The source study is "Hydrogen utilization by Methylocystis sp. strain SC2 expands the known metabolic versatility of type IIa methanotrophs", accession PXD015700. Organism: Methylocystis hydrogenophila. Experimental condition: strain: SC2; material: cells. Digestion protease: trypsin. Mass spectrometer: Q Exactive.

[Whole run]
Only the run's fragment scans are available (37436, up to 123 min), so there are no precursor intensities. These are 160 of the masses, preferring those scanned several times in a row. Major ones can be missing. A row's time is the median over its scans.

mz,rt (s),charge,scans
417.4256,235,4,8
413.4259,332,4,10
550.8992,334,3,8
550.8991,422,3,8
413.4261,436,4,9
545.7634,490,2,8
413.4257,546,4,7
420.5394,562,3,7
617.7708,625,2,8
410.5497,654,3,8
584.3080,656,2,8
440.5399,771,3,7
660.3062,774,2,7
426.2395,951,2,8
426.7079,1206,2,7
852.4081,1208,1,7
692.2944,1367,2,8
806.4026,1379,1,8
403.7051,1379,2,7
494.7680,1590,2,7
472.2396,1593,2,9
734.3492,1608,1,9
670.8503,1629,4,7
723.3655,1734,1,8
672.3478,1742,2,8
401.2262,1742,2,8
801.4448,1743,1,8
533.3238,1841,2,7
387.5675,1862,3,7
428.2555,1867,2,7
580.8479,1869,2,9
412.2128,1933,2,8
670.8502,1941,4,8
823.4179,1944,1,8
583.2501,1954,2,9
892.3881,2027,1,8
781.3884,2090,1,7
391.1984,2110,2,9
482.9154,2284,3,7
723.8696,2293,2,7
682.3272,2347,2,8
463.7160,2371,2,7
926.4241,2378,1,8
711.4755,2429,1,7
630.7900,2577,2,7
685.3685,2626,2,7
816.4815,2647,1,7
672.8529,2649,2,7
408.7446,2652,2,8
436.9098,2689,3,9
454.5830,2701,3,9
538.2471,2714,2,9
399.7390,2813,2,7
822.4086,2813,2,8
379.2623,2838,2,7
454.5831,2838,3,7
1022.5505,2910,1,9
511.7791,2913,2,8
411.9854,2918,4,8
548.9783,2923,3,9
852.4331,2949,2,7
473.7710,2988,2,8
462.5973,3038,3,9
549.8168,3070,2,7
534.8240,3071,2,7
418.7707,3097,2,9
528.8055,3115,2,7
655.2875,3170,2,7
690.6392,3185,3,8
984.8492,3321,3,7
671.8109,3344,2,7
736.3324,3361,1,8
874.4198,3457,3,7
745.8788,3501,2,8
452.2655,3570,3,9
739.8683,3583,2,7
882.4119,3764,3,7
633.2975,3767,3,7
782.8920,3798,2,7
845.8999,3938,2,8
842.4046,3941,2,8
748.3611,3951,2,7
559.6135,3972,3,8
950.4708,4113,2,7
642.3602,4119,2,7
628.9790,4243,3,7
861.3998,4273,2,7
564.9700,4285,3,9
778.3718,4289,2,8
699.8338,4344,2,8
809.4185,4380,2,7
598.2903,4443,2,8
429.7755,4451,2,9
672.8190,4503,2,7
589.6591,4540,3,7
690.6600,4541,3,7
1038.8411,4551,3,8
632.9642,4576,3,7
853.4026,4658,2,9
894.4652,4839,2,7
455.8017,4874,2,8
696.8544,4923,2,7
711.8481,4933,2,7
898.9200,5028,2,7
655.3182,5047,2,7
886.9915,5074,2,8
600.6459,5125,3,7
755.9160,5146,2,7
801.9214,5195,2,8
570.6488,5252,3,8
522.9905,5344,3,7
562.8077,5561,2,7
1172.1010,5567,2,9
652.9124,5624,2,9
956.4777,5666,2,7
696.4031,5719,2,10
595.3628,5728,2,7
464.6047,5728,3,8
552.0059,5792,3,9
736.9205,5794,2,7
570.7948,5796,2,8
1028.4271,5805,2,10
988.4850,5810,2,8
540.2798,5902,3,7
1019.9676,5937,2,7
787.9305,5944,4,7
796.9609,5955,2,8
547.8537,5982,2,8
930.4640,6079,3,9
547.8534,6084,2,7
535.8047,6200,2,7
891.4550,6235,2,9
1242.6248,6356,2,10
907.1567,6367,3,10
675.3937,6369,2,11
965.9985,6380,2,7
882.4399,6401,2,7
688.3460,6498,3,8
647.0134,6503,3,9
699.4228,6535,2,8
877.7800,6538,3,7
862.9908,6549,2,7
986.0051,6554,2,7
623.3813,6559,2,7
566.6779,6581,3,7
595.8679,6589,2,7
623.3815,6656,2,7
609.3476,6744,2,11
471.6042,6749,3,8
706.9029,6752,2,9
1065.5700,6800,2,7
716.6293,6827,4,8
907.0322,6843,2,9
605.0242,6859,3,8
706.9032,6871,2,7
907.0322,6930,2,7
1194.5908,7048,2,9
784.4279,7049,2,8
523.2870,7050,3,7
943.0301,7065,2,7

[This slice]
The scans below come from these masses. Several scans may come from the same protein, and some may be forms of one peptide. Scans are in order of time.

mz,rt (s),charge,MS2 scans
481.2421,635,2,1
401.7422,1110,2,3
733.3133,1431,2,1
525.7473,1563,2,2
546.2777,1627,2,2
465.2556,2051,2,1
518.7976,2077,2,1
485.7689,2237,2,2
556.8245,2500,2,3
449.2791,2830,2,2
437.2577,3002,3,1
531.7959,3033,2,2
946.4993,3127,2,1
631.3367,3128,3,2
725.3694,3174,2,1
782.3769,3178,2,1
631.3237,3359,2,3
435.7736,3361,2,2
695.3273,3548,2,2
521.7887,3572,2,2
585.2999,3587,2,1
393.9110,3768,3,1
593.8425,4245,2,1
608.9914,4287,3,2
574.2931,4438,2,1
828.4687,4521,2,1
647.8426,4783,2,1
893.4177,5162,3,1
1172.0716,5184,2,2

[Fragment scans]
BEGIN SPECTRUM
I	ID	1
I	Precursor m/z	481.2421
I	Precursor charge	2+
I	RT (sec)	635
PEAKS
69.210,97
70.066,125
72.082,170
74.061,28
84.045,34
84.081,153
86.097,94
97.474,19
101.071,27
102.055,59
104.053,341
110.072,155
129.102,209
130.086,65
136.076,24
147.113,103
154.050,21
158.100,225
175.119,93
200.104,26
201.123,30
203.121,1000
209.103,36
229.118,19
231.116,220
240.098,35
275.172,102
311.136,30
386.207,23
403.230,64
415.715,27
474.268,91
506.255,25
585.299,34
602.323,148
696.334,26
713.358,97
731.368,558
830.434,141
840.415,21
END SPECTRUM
Candidates, best first:
1. MVEQAQGAK, 99%
Ions assigned: a2 203.121 | y7 731.368 | imm. M 104.053 | b2 231.116 | y1-H2O 129.102 | imm. V 72.082 | imm. K-NH3 84.081 | y6 602.323 | y8 830.434 | y1 147.113 | y3 275.172 | y7-H2O 713.358 | y5 474.268 | y1-NH3 130.086 | y4 403.230 | imm. E 102.055 | y6-NH3 585.299 | imm. E-H2O 84.045 | y2-NH3 201.123 | imm. Q 101.071 | y8²⁺ 415.715 | int(QA) 200.104 | y4-NH3 386.207 | int(VE) 229.118

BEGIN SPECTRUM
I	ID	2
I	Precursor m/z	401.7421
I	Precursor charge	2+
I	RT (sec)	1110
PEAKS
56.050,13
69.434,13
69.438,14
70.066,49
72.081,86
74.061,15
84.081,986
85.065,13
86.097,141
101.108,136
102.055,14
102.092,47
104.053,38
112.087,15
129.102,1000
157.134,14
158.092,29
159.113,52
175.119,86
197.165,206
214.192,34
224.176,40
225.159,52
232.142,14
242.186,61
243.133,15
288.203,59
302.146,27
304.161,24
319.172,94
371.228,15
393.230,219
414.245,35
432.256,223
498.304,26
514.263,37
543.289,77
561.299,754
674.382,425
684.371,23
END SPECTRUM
Candidates, best first:
1. KLSADIR, 65%
Ions assigned: imm. K-NH3 84.081 | y5 561.299 | y6 674.382 | precursor-NH3²⁺ 393.230 | imm. L/I 86.097 | a1 101.108 | y1 175.119 | y5-H2O 543.289 | b2 242.186 | y2 288.203 | b2-NH3 225.159 | b2-H2O 224.176 | a2 214.192 | y1-NH3 158.092 | imm. R-NH3 112.087

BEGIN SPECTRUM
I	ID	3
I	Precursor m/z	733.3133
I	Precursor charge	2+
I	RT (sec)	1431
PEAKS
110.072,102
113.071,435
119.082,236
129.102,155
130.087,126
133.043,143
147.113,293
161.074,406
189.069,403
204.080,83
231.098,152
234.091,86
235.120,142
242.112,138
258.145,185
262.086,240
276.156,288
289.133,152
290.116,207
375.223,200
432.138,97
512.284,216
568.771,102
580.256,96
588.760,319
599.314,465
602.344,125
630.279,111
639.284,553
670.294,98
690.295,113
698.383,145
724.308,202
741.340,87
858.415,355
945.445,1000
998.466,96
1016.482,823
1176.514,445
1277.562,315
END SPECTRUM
Candidates, best first:
1. GMTC[Carbamidomethyl]ASC[Carbamidomethyl]VSHVEK, 99%
Ions assigned: y8 945.445 | y9 1016.482 | y11²⁺ 639.284 | y5 599.314 | y10 1176.514 | a2 161.074 | b2 189.069 | y7 858.415 | y10²⁺ 588.760 | y11 1277.562 | y1 147.113 | y2 276.156 | int(TC[Carbamidomethyl]) 262.086 | y4 512.284 | b3 290.116 | precursor-H2O²⁺ 724.308 | y3 375.223 | y2-H2O 258.145 | y1-H2O 129.102 | y6 698.383 | imm. C(cam) 133.043 | y1-NH3 130.087 | y11-H2O²⁺ 630.279 | imm. H 110.072 | b4-H2O 432.138 | y9-H2O 998.466 | int(TC[Carbamidomethyl]-CO) 234.091

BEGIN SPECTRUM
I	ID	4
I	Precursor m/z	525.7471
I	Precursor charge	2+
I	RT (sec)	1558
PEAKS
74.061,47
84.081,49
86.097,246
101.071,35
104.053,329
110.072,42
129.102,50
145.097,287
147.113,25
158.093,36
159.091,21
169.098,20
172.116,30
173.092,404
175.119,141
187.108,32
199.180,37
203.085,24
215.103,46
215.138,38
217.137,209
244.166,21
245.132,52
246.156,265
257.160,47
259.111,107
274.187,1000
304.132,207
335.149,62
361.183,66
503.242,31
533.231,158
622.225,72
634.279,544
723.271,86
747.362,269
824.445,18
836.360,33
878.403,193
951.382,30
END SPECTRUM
Candidates, best first:
1. TAMITGDDAR, 99%
Ions assigned: y6 634.279 | b2 173.092 | imm. M 104.053 | a2 145.097 | y7 747.362 | y2 246.156 | imm. L/I 86.097 | int(MI-CO) 217.137 | b3 304.132 | y8 878.403 | y5 533.231 | y1 175.119 | y3 361.183 | int(MI) 245.132 | a1 74.061 | int(IT) 215.138 | y1-NH3 158.093 | int(AM) 203.085

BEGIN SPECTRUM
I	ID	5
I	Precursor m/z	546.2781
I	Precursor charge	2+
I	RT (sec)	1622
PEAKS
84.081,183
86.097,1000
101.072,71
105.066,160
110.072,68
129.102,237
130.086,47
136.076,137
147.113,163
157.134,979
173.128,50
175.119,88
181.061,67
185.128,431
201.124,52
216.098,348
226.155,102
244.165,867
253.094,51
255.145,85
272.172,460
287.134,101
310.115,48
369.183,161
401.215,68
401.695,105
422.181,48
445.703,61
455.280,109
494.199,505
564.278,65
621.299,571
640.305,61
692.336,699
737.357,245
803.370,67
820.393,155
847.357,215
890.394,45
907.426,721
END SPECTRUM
Candidates, best first:
1. AISQAGYEPR, 99%
Ions assigned: imm. L/I 86.097 | a2 157.134 | a3 244.165 | y8 907.426 | y6 692.336 | y5 621.299 | y2 272.172 | b2 185.128 | int(SQ) 216.098 | imm. Y 136.076 | y7-H2O²⁺ 401.695 | int(SQA) 287.134 | y1 175.119 | y2-NH3 255.145 | imm. Q 101.072 | y3 401.215 | y4 564.278 | y8-NH3²⁺ 445.703 | int(IS) 201.124 | int(IS-CO) 173.128 | y8-NH3 890.394

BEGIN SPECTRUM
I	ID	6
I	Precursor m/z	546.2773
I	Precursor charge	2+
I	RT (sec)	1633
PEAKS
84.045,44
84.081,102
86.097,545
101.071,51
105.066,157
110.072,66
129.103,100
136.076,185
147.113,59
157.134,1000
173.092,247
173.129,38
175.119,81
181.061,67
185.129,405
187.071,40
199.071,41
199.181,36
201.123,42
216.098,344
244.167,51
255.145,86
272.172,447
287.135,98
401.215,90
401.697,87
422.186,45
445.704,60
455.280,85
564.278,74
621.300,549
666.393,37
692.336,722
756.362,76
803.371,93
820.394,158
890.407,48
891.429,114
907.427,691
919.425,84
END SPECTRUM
The same precursor as scan 5 and at about the same time. The peaks in common include scan 5's b2, y1, y2, y3, y4, y5, y6 and y8.
Candidates, best first:
1. AISQAGYEPR, 99%
Ions assigned: a2 157.134 | y6 692.336 | y8 907.427 | y5 621.300 | imm. L/I 86.097 | y2 272.172 | b2 185.129 | int(SQ) 216.098 | imm. Y 136.076 | int(SQA) 287.135 | y3 401.215 | y7-H2O²⁺ 401.697 | y2-NH3 255.145 | y1 175.119 | y4 564.278 | y8-NH3²⁺ 445.704 | a3 244.167 | imm. Q 101.071 | y8-NH3 890.407 | imm. E-H2O 84.045 | int(IS) 201.123 | int(IS-CO) 173.129

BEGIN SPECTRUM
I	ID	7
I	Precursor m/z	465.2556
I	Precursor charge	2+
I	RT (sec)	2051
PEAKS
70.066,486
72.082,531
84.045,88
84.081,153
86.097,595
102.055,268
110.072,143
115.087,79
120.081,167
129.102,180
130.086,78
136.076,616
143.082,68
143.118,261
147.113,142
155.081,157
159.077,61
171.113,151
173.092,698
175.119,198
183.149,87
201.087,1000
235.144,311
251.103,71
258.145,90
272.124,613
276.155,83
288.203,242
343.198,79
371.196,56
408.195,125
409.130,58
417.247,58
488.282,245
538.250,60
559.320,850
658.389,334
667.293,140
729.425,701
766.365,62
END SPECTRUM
Candidates, best first: none found

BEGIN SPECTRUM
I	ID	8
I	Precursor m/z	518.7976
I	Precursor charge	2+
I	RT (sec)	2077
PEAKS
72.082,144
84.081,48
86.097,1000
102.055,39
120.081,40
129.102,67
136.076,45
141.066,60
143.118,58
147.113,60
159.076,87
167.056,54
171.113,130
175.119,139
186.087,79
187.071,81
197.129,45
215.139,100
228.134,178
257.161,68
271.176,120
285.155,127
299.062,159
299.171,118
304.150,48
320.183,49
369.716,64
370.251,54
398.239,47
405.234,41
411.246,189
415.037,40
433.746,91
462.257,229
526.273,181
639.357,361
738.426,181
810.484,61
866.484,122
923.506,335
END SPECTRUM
Candidates, best first:
1. IGGAVIDHVR, 99%
Ions assigned: imm. L/I 86.097 | y5 639.357 | y9 923.506 | y9²⁺ 462.257 | y3 411.246 | y6 738.426 | y4 526.273 | b3 228.134 | imm. V 72.082 | y1 175.119 | b2 171.113 | int(GGAV) 285.155 | y8 866.484 | a4 271.176 | b4 299.171 | y8²⁺ 433.746 | int(GGA) 186.087 | y2-NH3 257.161 | y6²⁺ 369.716 | a2 143.118 | y5²⁺ 320.183 | b5 398.239 | y7²⁺ 405.234

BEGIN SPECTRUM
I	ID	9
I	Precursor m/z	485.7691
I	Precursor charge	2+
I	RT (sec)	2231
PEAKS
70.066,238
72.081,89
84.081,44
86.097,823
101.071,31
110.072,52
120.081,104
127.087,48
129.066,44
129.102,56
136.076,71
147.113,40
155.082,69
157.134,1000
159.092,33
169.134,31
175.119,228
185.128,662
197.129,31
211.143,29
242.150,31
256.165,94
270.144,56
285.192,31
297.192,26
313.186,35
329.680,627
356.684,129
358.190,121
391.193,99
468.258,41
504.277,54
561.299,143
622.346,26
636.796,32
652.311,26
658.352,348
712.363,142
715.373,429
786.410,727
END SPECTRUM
Candidates, best first:
1. ALAGPGLTDR, 99%
Ions assigned: a2 157.134 | imm. L/I 86.097 | y8 786.410 | b2 185.128 | y6²⁺ 329.680 | y7 715.373 | y6 658.352 | imm. P 70.066 | y1 175.119 | y5 561.299 | y7²⁺ 358.190 | y3 391.193 | b3 256.165 | int(GP) 155.082 | y4 504.277 | int(GP-CO) 127.087 | int(AG) 129.066 | b4 313.186 | a4 285.192 | int(AG-CO) 101.071 | int(LAG) 242.150

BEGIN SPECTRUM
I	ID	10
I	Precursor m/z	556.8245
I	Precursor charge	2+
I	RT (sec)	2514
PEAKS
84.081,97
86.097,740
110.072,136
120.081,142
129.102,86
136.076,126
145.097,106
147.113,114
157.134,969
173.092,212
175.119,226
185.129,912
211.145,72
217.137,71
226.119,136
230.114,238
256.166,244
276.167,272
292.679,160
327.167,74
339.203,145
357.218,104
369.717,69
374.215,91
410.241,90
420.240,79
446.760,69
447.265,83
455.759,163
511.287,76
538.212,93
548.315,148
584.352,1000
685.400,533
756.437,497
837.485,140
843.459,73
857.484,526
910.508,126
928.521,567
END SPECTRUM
Candidates, best first:
1. ALATATPIAGAR, 99%
Ions assigned: y6 584.352 | a2 157.134 | b2 185.129 | imm. L/I 86.097 | y10 928.521 | y7 685.400 | y9 857.484 | y8 756.437 | b3 256.166 | y1 175.119 | int(AT) 173.092 | y10-H2O²⁺ 455.759 | y6²⁺ 292.679 | precursor-NH3²⁺ 548.315 | b4-H2O 339.203 | y10-H2O 910.508 | int(AT-CO) 145.097 | b4 357.218 | y4 374.215 | b5-H2O 410.241 | y9-H2O²⁺ 420.240 | b6-H2O 511.287 | int(PI) 211.145 | y8-H2O²⁺ 369.717

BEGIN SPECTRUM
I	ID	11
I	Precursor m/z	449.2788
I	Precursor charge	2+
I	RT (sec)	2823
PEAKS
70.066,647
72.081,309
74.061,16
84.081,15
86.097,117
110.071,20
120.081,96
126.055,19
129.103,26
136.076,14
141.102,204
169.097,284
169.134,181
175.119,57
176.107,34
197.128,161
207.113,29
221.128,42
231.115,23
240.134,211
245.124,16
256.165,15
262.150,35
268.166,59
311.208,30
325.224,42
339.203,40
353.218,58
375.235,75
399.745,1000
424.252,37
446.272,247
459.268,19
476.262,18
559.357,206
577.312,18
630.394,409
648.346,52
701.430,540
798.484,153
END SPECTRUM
Candidates, best first:
1. VPAALAISR, 60%
2. VPAALALSR, 35%
Ions assigned for the first candidate: y8²⁺ 399.745 | imm. P 70.066 | y7 701.430 | y6 630.394 | imm. V 72.081 | int(PA) 169.097 | y4 446.272 | int(PAA) 240.134 | y5 559.357 | int(PA-CO) 141.102 | a2 169.134 | b2 197.128 | y8 798.484 | imm. L/I 86.097 | y3 375.235 | b3 268.166 | int(PAAL) 353.218 | y1 175.119 | b4 339.203 | int(PAALA) 424.252 | y2 262.150 | a4 311.208 | y2-NH3 245.124 | int(AAL) 256.165

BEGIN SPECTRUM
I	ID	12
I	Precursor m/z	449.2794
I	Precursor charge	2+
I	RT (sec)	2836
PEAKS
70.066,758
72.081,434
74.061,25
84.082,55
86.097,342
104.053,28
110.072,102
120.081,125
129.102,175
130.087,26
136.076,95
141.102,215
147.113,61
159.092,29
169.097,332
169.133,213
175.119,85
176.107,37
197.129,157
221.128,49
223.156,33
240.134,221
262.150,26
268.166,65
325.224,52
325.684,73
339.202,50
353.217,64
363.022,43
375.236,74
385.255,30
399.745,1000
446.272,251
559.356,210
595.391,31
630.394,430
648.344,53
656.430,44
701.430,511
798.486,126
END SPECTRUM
Candidates, best first:
1. VPAALAISR, 60%
2. VPAALALSR, 35%
Ions assigned for the first candidate: y8²⁺ 399.745 | imm. P 70.066 | y7 701.430 | imm. V 72.081 | y6 630.394 | imm. L/I 86.097 | int(PA) 169.097 | y4 446.272 | int(PAA) 240.134 | int(PA-CO) 141.102 | a2 169.133 | y5 559.356 | b2 197.129 | y8 798.486 | y1 175.119 | y3 375.236 | b3 268.166 | int(PAAL) 353.217 | b4 339.202 | y2 262.150

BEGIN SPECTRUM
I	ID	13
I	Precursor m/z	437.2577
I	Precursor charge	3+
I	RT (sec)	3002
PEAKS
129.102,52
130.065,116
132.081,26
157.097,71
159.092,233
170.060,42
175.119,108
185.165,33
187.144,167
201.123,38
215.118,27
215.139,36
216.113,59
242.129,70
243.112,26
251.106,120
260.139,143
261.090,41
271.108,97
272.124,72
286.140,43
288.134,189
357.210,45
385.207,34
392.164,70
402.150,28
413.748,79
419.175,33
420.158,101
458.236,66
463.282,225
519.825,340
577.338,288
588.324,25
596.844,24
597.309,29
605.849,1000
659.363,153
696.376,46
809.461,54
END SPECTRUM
Candidates, best first:
1. VGDIVLVRPGER, 99%
Ions assigned: y11²⁺ 605.849 | y9²⁺ 519.825 | y10²⁺ 577.338 | y8²⁺ 463.282 | y1 175.119 | y7²⁺ 413.748 | b3 272.124 | b2 157.097 | y4 458.236 | y7-NH3 809.461 | a2 129.102 | y6-NH3 696.376 | y6²⁺ 357.210 | int(GDI) 286.140 | b4 385.207 | y5-NH3 597.309 | y11-H2O²⁺ 596.844

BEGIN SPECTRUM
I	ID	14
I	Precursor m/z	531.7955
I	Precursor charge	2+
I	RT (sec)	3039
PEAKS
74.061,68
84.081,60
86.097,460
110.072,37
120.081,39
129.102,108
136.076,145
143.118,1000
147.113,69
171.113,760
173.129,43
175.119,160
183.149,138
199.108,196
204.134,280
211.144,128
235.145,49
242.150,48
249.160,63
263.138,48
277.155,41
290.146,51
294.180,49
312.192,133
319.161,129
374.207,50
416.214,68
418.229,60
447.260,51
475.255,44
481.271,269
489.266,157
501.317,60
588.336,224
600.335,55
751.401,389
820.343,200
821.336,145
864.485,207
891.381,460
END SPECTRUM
Candidates, best first:
1. TPLYVAVDGK, 99%
Ions assigned: a2 171.113 | imm. L/I 86.097 | y7 751.401 | y2 204.134 | y9²⁺ 481.271 | y6 588.336 | y8 864.485 | b2 199.108 | y5 489.266 | imm. Y 136.076 | int(PL-CO) 183.149 | b3 312.192 | y3 319.161 | int(PL) 211.144 | y1-H2O 129.102 | y1 147.113 | a1 74.061 | int(LY-CO) 249.160 | imm. K-NH3 84.081 | y4 418.229 | a4 447.260 | int(PLY) 374.207 | b3-H2O 294.180 | int(YV-CO) 235.145 | int(YV) 263.138 | b4 475.255 | int(LY) 277.155

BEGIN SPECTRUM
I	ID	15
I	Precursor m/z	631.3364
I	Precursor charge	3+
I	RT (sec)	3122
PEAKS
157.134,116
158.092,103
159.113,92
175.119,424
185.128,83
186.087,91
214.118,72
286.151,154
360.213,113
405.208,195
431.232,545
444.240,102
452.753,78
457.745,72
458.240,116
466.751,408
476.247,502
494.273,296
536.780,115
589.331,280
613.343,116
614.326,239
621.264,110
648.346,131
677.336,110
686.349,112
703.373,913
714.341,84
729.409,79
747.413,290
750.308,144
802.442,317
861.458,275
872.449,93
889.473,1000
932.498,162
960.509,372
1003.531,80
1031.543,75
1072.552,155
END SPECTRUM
Candidates, best first:
1. ALAHTPGVNAASVNLATER, 99%
Ions assigned: y8 889.473 | y6 703.373 | b9²⁺ 431.232 | y4 476.247 | y1 175.119 | b10²⁺ 466.751 | y9 960.509 | y7 802.442 | b5 494.273 | b8 747.413 | y5 589.331 | b9 861.458 | y12-NH3²⁺ 614.326 | y3 405.208 | b10 932.498 | b12-H2O 1072.552 | y2-H2O 286.151 | b7 648.346 | y4-H2O 458.240 | a2 157.134 | b12-H2O²⁺ 536.780 | y6-NH3 686.349 | y1-NH3 158.092 | y8-NH3 872.449 | int(NA) 186.087 | b2 185.128 | b11 1003.531 | b8-H2O 729.409 | y10 1031.543 | int(VN) 214.118 | b10-H2O²⁺ 457.745

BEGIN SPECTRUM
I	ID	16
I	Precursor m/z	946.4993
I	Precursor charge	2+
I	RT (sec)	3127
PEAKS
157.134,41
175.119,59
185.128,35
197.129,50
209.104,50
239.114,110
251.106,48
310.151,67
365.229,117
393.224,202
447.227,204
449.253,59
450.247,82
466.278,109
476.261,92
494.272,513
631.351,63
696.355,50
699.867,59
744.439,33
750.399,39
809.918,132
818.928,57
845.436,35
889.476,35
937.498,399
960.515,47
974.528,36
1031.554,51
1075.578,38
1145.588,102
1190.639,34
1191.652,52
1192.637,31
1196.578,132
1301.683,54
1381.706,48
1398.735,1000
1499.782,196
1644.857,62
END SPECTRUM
The same neutral mass as scan 15, at another charge and at about the same time. The peaks in common include scan 15's b2, b5, y1, y8, y9 and y10.
Candidates, best first:
1. ALAHTPGVNAASVNLATER, 99%
Ions assigned: y14 1398.735 | b5 494.272 | precursor-H2O²⁺ 937.498 | b4 393.224 | y15 1499.782 | y16-H2O²⁺ 809.918 | a4 365.229 | int(HT) 239.114 | a5 466.278 | y11 1145.588 | b5-H2O 476.261 | int(AHT) 310.151 | y14²⁺ 699.867 | y1 175.119 | y16²⁺ 818.928 | y13 1301.683 | y10 1031.554 | int(AH) 209.104 | y14-NH3 1381.706 | y9 960.515 | a2 157.134 | y15²⁺ 750.399 | b2 185.128 | y8 889.476 | y17-H2O²⁺ 845.436

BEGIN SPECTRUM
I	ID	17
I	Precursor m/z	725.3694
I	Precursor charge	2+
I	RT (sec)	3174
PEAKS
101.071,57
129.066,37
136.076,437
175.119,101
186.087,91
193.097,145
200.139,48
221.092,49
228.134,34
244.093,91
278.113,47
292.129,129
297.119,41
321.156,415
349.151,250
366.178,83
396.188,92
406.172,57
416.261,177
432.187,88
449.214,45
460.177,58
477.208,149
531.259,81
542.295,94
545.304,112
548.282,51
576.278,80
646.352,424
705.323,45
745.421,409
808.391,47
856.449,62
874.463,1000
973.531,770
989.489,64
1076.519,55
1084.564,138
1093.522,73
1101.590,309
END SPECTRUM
Candidates, best first:
1. AGGYQVEVTEGAIR, 99%
Ions assigned: y8 874.463 | y9 973.531 | imm. Y 136.076 | y6 646.352 | a4 321.156 | y7 745.421 | y10 1101.590 | b4 349.151 | y4 416.261 | b5 477.208 | int(GY-CO) 193.097 | y10-NH3 1084.564 | int(YQ) 292.129 | y5 545.304 | y1 175.119 | y10-H2O²⁺ 542.295 | b3 186.087 | b6 576.278 | y8-H2O 856.449 | a2 101.071 | int(GGYQ) 406.172 | a6 548.282 | int(GY) 221.092 | int(QV-CO) 200.139 | int(GGY) 278.113 | b7 705.323 | a5 449.214 | b2 129.066 | int(QV) 228.134

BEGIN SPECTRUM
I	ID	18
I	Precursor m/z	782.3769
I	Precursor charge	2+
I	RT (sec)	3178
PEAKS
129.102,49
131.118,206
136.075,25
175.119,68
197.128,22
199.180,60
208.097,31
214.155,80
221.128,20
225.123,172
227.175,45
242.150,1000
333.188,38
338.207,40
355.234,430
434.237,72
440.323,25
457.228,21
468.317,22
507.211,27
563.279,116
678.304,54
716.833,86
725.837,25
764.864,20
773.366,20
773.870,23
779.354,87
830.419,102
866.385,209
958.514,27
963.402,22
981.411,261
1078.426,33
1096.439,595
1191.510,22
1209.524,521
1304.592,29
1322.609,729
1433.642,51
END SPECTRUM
Candidates, best first:
1. IQLLDDSTDETSAR, 99%
Ions assigned: b2 242.150 | y12 1322.609 | y10 1096.439 | y11 1209.524 | b3 355.234 | y9 981.411 | y8 866.385 | b2-NH3 225.123 | y5 563.279 | y7 779.354 | y13-H2O²⁺ 716.833 | a2 214.155 | y4 434.237 | y1 175.119 | int(LL-CO) 199.180 | y6 678.304 | y13-NH3 1433.642 | int(LL) 227.175 | b3-NH3 338.207 | y3 333.188 | y10-H2O 1078.426 | y12-H2O 1304.592 | y13²⁺ 725.837 | a4 440.323 | precursor-NH3²⁺ 773.870 | b4 468.317 | y11-H2O 1191.510 | y9-H2O 963.402 | int(LLDD) 457.228 | precursor-H2O²⁺ 773.366

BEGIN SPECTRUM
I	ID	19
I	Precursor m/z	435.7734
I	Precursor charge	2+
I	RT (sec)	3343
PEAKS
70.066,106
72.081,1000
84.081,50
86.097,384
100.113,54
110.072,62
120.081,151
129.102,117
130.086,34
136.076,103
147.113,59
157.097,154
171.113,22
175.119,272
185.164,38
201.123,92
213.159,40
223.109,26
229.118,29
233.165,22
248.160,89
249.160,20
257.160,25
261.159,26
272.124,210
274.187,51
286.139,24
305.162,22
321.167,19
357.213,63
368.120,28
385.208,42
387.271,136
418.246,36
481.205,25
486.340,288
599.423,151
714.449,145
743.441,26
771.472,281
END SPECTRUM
Compared with scan 13, the neutral mass is about 439.22 Da lighter. Recurring here: scan 13's b2, b3, b4 and y1.
Candidates, best first:
1. VGDIVLVR, 99%
Ions assigned: imm. V 72.081 | imm. L/I 86.097 | y4 486.340 | y7 771.472 | y1 175.119 | b3 272.124 | b2 157.097 | y5 599.423 | y6 714.449 | y3 387.271 | a2 129.102 | int(DI-CO) 201.123 | a4 357.213 | y2 274.187 | b4 385.208 | int(IV) 213.159 | int(IV-CO) 185.164 | int(DI) 229.118 | y2-NH3 257.160 | int(GDI) 286.139

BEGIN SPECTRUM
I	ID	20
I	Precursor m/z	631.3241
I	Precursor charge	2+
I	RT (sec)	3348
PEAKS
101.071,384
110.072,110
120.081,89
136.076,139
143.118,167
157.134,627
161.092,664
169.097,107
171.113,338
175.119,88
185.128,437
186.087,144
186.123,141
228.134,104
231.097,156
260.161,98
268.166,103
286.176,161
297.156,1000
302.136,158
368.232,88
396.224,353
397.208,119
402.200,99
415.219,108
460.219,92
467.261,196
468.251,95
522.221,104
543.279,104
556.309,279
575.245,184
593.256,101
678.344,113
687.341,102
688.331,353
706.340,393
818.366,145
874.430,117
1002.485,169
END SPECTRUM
Candidates, best first:
1. AITEAGYPAQVAA, 99%
Ions assigned: int(PAQ) 297.156 | y2 161.092 | a2 157.134 | b2 185.128 | b7 706.340 | imm. Q 101.071 | b7-H2O 688.331 | int(PAQV) 396.224 | int(VA) 171.113 | y6 556.309 | int(PAQVA) 467.261 | b10 1002.485 | int(VA-CO) 143.118 | b3 286.176 | int(TEA) 302.136 | int(TE) 231.097 | imm. Y 136.076 | b4-H2O 397.208 | b9 874.430 | a7 678.344 | b4 415.219 | int(PA) 169.097 | int(QV) 228.134 | b6 543.279 | b3-H2O 268.166 | y3 260.161 | int(YPAQ) 460.219

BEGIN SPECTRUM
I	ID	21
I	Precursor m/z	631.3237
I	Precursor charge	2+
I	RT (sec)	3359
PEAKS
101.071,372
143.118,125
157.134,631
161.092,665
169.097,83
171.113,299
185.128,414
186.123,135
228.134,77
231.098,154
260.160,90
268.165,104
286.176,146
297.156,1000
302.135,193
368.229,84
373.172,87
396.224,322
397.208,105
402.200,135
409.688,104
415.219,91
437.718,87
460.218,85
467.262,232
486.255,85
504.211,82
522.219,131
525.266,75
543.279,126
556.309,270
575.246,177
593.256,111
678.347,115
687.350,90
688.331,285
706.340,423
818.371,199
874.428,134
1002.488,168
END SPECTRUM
The same precursor as scan 20 and at about the same time. Recurring here: that scan's b4, b6, b7, b9, b10, y2, y3 and y6.
Candidates, best first:
1. AITEAGYPAQVAA, 99%
Ions assigned: int(PAQ) 297.156 | y2 161.092 | a2 157.134 | b7 706.340 | b2 185.128 | imm. Q 101.071 | int(PAQV) 396.224 | int(VA) 171.113 | b7-H2O 688.331 | y6 556.309 | int(PAQVA) 467.262 | int(TEA) 302.135 | b10 1002.488 | int(TE) 231.098 | b3 286.176 | b9 874.428 | b6 543.279 | int(VA-CO) 143.118 | a7 678.347 | b4-H2O 397.208 | b3-H2O 268.165 | b4 415.219 | y3 260.160 | int(YPAQ) 460.218 | b5 486.255 | int(PA) 169.097 | int(QV) 228.134 | b6-H2O 525.266

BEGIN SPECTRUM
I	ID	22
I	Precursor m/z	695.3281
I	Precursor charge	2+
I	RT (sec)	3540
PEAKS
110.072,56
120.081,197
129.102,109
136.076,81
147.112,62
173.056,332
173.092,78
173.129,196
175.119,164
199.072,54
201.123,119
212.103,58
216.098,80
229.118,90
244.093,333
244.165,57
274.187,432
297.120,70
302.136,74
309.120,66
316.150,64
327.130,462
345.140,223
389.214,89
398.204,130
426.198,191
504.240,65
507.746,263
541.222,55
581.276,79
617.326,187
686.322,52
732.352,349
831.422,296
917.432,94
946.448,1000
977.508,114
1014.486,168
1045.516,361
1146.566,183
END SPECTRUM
Candidates, best first:
1. DGATVDVDIDDVR, 99%
Ions assigned: y8 946.448 | b4-H2O 327.130 | y2 274.187 | y9 1045.516 | y6 732.352 | b3 244.093 | b2 173.056 | y7 831.422 | b4 345.140 | int(TV-CO) 173.129 | b5-H2O 426.198 | y5 617.326 | y10 1146.566 | y1 175.119 | int(TV) 201.123 | int(DI) 229.118 | y3 389.214 | a3 216.098 | int(AT) 173.092 | y4 504.240 | int(TVD) 316.150 | b6-H2O 541.222 | precursor-H2O²⁺ 686.322

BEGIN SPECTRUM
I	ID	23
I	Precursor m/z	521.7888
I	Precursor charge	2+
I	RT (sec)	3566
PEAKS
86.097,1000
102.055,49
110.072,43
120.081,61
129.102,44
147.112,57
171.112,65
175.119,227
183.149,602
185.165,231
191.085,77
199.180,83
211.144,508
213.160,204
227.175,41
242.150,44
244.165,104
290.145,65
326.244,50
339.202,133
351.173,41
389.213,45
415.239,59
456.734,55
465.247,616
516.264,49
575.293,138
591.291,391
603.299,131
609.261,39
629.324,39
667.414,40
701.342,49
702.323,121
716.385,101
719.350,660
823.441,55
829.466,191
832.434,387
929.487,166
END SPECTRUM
Candidates, best first:
1. LPIQAMVDR, 99%
Ions assigned: imm. L/I 86.097 | y6 719.350 | y8²⁺ 465.247 | a2 183.149 | b2 211.144 | y5 591.291 | y7 832.434 | y1 175.119 | y8 929.487 | int(PIQ) 339.202 | y6-NH3 702.323 | y2 290.145 | y8-NH3²⁺ 456.734 | y6-H2O 701.342 | y3 389.213 | int(IQ) 242.150 | y6-H2O²⁺ 351.173

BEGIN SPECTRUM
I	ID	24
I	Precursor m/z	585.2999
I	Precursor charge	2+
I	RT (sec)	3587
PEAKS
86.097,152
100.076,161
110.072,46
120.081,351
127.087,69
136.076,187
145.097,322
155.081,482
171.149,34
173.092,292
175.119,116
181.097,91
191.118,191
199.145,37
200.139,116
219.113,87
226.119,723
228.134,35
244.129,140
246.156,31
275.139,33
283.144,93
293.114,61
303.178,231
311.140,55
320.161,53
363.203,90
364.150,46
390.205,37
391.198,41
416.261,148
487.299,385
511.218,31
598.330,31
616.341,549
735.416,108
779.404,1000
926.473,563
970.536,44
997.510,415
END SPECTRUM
Candidates, best first: not identified

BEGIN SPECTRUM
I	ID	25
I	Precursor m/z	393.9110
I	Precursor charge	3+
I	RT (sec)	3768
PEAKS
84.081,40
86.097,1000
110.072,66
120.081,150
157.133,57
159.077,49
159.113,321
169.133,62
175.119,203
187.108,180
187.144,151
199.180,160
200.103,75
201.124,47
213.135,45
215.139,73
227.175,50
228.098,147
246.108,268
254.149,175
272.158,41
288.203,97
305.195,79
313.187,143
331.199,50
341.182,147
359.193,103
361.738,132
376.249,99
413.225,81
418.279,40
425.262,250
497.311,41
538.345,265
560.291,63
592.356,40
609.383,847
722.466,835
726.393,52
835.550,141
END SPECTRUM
Candidates, best first:
1. VSGTIIAIHIR, 99%
Ions assigned: imm. L/I 86.097 | y5 609.383 | y6 722.466 | a2 159.113 | int(SGT) 246.108 | y4 538.345 | y3 425.262 | y1 175.119 | b2 187.108 | int(GTI-H2O) 254.149 | int(II-CO) 199.180 | int(TI-CO) 187.144 | int(SGT-H2O) 228.098 | y7 835.550 | y6²⁺ 361.738 | int(SGTI) 359.193 | y2 288.203 | y5²⁺ 305.195 | int(TI) 215.139 | imm. H 110.072 | int(II) 227.175 | int(GT) 159.077 | y3²⁺ 213.135 | y9²⁺ 497.311 | int(GTI) 272.158 | y7²⁺ 418.279 | y5-NH3 592.356

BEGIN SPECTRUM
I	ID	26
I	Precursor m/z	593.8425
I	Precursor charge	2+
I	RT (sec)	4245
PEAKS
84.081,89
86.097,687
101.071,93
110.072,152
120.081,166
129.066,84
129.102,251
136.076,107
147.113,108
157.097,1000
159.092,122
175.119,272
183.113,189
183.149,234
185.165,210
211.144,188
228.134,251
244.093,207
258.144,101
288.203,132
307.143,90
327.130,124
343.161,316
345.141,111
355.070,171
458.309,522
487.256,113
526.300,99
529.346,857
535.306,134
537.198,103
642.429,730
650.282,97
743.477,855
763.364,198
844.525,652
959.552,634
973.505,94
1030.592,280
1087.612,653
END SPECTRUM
Candidates, best first:
1. VGADTTLAGIIR, 99%
Ions assigned: b2 157.097 | y5 529.346 | y7 743.477 | y6 642.429 | imm. L/I 86.097 | y11 1087.612 | y8 844.525 | y9 959.552 | y4 458.309 | b4 343.161 | y10 1030.592 | y1 175.119 | b3 228.134 | a2 129.102 | int(GAD) 244.093 | y11-H2O²⁺ 535.306 | y2 288.203 | int(GADT) 345.141 | int(GA-CO) 101.071 | int(GA) 129.066

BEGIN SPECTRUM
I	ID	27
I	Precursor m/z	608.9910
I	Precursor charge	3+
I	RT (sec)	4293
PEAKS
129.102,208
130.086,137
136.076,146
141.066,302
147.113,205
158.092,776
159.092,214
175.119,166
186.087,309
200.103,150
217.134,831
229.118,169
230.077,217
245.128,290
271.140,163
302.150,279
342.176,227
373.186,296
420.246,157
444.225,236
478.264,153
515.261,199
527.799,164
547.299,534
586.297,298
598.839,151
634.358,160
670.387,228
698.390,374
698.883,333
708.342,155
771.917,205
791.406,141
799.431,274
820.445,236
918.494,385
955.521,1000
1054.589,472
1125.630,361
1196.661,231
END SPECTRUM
Candidates, best first:
1. AAGAVVTGATVNGAGAFSFR picked at isotope +1, 30%
2. TMRIAKGEEKPAPGDPK, 20%
Ions assigned for the first candidate: y1-NH3 158.092 | b9 698.390 | b10 799.431 | a9 670.387 | y1 175.119 | b4 271.140 | b3 200.103

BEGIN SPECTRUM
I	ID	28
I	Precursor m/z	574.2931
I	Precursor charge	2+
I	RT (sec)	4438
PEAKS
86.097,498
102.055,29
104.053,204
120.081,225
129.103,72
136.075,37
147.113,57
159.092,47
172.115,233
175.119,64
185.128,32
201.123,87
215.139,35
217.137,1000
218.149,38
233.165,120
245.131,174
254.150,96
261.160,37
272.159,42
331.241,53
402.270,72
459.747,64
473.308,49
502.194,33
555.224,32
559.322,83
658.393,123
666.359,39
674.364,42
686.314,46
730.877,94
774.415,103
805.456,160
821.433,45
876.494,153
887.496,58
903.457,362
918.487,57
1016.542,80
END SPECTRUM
Candidates, best first:
1. MIEDWAALAK, 99%
Ions assigned: a2 217.137 | imm. L/I 86.097 | y8 903.457 | imm. M 104.053 | b2 245.131 | y7 774.415 | y2-NH3 201.123 | y9 1016.542 | y4 402.270 | y1-H2O 129.103 | y1 147.113 | y5 473.308 | imm. W 159.092 | y2 218.149 | int(EDWA) 502.194 | int(AL) 185.128 | imm. E 102.055

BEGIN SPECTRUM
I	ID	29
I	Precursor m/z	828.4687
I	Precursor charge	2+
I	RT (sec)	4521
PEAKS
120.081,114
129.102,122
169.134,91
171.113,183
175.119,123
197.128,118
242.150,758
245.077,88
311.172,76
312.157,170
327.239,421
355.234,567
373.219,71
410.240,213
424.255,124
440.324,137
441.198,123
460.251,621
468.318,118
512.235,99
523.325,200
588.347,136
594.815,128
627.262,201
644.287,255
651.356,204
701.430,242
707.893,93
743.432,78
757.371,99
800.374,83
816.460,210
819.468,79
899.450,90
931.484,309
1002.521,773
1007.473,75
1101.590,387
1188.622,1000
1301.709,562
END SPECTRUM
Candidates, best first:
1. LGAILSVADDLKPTSR, 99%
Ions assigned: y11 1188.622 | y9 1002.521 | b3 242.150 | y4 460.251 | b4 355.234 | y12 1301.709 | a4 327.239 | y10 1101.590 | y8 931.484 | y6 701.430 | y7 816.460 | y12²⁺ 651.356 | b2 171.113 | a5 440.324 | y5 588.347 | y11²⁺ 594.815 | y1 175.119 | b5 468.318 | y13²⁺ 707.893 | precursor-H2O²⁺ 819.468

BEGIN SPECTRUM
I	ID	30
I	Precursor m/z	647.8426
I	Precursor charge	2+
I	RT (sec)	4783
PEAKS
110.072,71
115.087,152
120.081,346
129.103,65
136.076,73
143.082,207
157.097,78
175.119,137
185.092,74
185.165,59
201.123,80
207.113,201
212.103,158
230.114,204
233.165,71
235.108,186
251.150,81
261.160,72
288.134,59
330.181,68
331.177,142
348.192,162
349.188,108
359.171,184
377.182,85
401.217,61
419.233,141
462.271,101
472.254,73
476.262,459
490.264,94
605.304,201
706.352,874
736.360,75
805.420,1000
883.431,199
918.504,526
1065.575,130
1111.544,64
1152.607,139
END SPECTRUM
Candidates, best first:
1. AASFLVTEGPFR, 99%
Ions assigned: y7 805.420 | y6 706.352 | y8 918.504 | y4 476.262 | imm. F 120.081 | b2 143.082 | b3 230.114 | y5 605.304 | int(SF-CO) 207.113 | int(SF) 235.108 | b4-H2O 359.171 | int(SFL) 348.192 | b3-H2O 212.103 | a2 115.087 | y10 1152.607 | y1 175.119 | y9 1065.575 | a4 349.188 | a5 462.271 | b5 490.264 | b4 377.182 | int(VT) 201.123 | b5-H2O 472.254 | int(FL) 261.160 | int(FL-CO) 233.165 | int(SFL-H2O) 330.181

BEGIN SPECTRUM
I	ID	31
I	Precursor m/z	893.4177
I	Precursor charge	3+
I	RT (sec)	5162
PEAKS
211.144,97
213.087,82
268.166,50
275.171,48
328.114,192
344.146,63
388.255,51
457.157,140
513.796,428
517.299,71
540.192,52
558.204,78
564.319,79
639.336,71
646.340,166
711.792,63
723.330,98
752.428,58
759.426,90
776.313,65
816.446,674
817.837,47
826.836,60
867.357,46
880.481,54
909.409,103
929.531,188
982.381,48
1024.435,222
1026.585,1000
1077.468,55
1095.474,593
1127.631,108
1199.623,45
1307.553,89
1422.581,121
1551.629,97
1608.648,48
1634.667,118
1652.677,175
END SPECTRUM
Candidates, best first:
1. LDDLEHWDAPDDETPIGIEELQK, 99%
Ions assigned: y9 1026.585 | y7 816.446 | b9 1095.474 | y9²⁺ 513.796 | b8 1024.435 | int(PDD) 328.114 | y8 929.531 | b14 1652.677 | y5 646.340 | int(PDDE) 457.157 | b12 1422.581 | b14-H2O 1634.667 | y10 1127.631 | b7 909.409 | b6 723.330 | int(PI) 211.144 | b13 1551.629 | y6 759.426 | b11 1307.553 | int(PD) 213.087 | y10²⁺ 564.319 | int(PDDET) 558.204 | y4 517.299 | int(PIGIEE) 639.336 | b13²⁺ 776.313 | b3 344.146 | b12²⁺ 711.792 | b14²⁺ 826.836 | b9-H2O 1077.468 | y3 388.255 | int(PIG) 268.166 | y2 275.171 | b14-H2O²⁺ 817.837

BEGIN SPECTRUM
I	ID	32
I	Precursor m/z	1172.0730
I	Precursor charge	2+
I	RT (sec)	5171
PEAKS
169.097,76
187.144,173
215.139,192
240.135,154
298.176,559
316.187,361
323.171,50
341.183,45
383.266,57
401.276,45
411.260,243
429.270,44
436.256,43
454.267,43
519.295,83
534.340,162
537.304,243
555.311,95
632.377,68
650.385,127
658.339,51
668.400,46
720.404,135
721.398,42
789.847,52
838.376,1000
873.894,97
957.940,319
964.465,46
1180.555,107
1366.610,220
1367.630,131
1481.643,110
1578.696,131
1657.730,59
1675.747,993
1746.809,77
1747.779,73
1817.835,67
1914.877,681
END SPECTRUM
Candidates, best first:
1. TLTIPAAPPDGESEEDADFIVR, 99%
Ions assigned: y15²⁺ 838.376 | y15 1675.747 | y18 1914.877 | b3-H2O 298.176 | b3 316.187 | y18²⁺ 957.940 | b4-H2O 411.260 | y12 1366.610 | b2 215.139 | a2 187.144 | y4 534.340 | int(PAA) 240.135 | y6 720.404 | y14 1578.696 | b7-H2O 650.385 | y13 1481.643 | y10 1180.555 | y16²⁺ 873.894 | int(PA) 169.097 | y17 1817.835 | y15-H2O 1657.730 | y14²⁺ 789.847 | y8 964.465 | b7 668.400 | a4 401.276 | b4 429.270

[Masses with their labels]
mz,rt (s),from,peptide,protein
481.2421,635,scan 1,MVEQAQGAK,Heavy metal translocating P-type ATPase (A0ABX6EG93)
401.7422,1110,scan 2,KLSADIR (uncertain),"Carboxymuconolactone decarboxylase family protein (A0A3G8M7C6), if the peptide is right"
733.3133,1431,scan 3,GMTC[Carbamidomethyl]ASC[Carbamidomethyl]VSHVEK,Heavy metal translocating P-type ATPase (A0ABX6EG93)
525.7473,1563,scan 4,TAMITGDDAR,Heavy metal translocating P-type ATPase (A0ABX6EG93)
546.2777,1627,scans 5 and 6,AISQAGYEPR,Heavy metal translocating P-type ATPase (A0ABX6EG93)
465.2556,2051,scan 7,not assigned,-
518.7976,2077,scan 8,IGGAVIDHVR,Glycosyltransferase (A0A3G8M7A8)
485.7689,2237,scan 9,ALAGPGLTDR,a variant or close relative of Heavy metal translocating P-type ATPase (A0ABX6EG93)
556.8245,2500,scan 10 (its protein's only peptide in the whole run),ALATATPIAGAR,NUDIX domain-containing protein (A0A3G8M9R8) (rests on one peptide)
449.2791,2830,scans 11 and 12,VPAALAISR (I or L uncertain),Heavy metal translocating P-type ATPase (A0ABX6EG93)
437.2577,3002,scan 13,VGDIVLVRPGER,Heavy metal translocating P-type ATPase (A0ABX6EG93)
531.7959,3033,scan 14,TPLYVAVDGK,Heavy metal translocating P-type ATPase (A0ABX6EG93)
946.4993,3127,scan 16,ALAHTPGVNAASVNLATER,Heavy metal translocating P-type ATPase (A0ABX6EG93)
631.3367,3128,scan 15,ALAHTPGVNAASVNLATER,Heavy metal translocating P-type ATPase (A0ABX6EG93)
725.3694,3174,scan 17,AGGYQVEVTEGAIR,Uncharacterized protein (A0A3G8M8J4)
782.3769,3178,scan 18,IQLLDDSTDETSAR,Glycosyltransferase (A0A3G8M7A8)
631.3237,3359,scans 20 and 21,AITEAGYPAQVAA,a variant or close relative of Heavy metal translocating P-type ATPase (A0ABX6EG93)
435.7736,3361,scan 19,VGDIVLVR,Heavy metal translocating P-type ATPase (A0ABX6EG93)
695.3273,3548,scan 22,DGATVDVDIDDVR,Heavy metal translocating P-type ATPase (A0ABX6EG93)
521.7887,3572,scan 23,LPIQAMVDR,Heavy metal translocating P-type ATPase (A0ABX6EG93)
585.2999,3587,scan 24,not assigned,-
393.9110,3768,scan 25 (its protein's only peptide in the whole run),VSGTIIAIHIR,DUF2945 domain-containing protein (A0A3G8MEB0) (rests on one peptide)
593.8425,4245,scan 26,VGADTTLAGIIR,Heavy metal translocating P-type ATPase (A0ABX6EG93)
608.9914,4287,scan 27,AAGAVVTGATVNGAGAFSFR picked at isotope +1 (only a guess),"a variant or close relative of Heavy metal translocating P-type ATPase (A0ABX6EG93), if the peptide is right"
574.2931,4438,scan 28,MIEDWAALAK,Carboxymuconolactone decarboxylase family protein (A0A3G8M7C6)
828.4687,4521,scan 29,LGAILSVADDLKPTSR,Heavy metal translocating P-type ATPase (A0ABX6EG93)
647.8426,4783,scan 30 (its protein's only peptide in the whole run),AASFLVTEGPFR,Isoprenylcysteine carboxylmethyltransferase family protein (A0ABX6EMF0) (rests on one peptide)
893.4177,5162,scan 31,LDDLEHWDAPDDETPIGIEELQK,Uncharacterized protein (A0A3G8M8J4)
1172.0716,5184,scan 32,TLTIPAAPPDGESEEDADFIVR,Uncharacterized protein (A0A3G8M8J4)

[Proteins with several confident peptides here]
- Scans 1, 3, 4, 5, 6, 9, 11, 12, 13, 14, 15, 16, 19, 20, 21, 22, 23, 26 and 29: 15 peptides of Heavy metal translocating P-type ATPase (F7D13_05000, A0ABX6EG93, Methylocystis rosea) or of its close relatives. Scan 27 may belong here too.
- Scans 8 and 18: 2 peptides of Glycosyltransferase (EHO51_09745, A0A3G8M7A8, Methylocystis rosea). These scans cover residues 90-103 and 113-122 of its 431 residues.
- Scans 17, 31 and 32: 3 peptides of Uncharacterized protein (EHO51_15975, A0A3G8M8J4, Methylocystis rosea). These scans cover residues 5-18 and 25-69 of its 88 residues.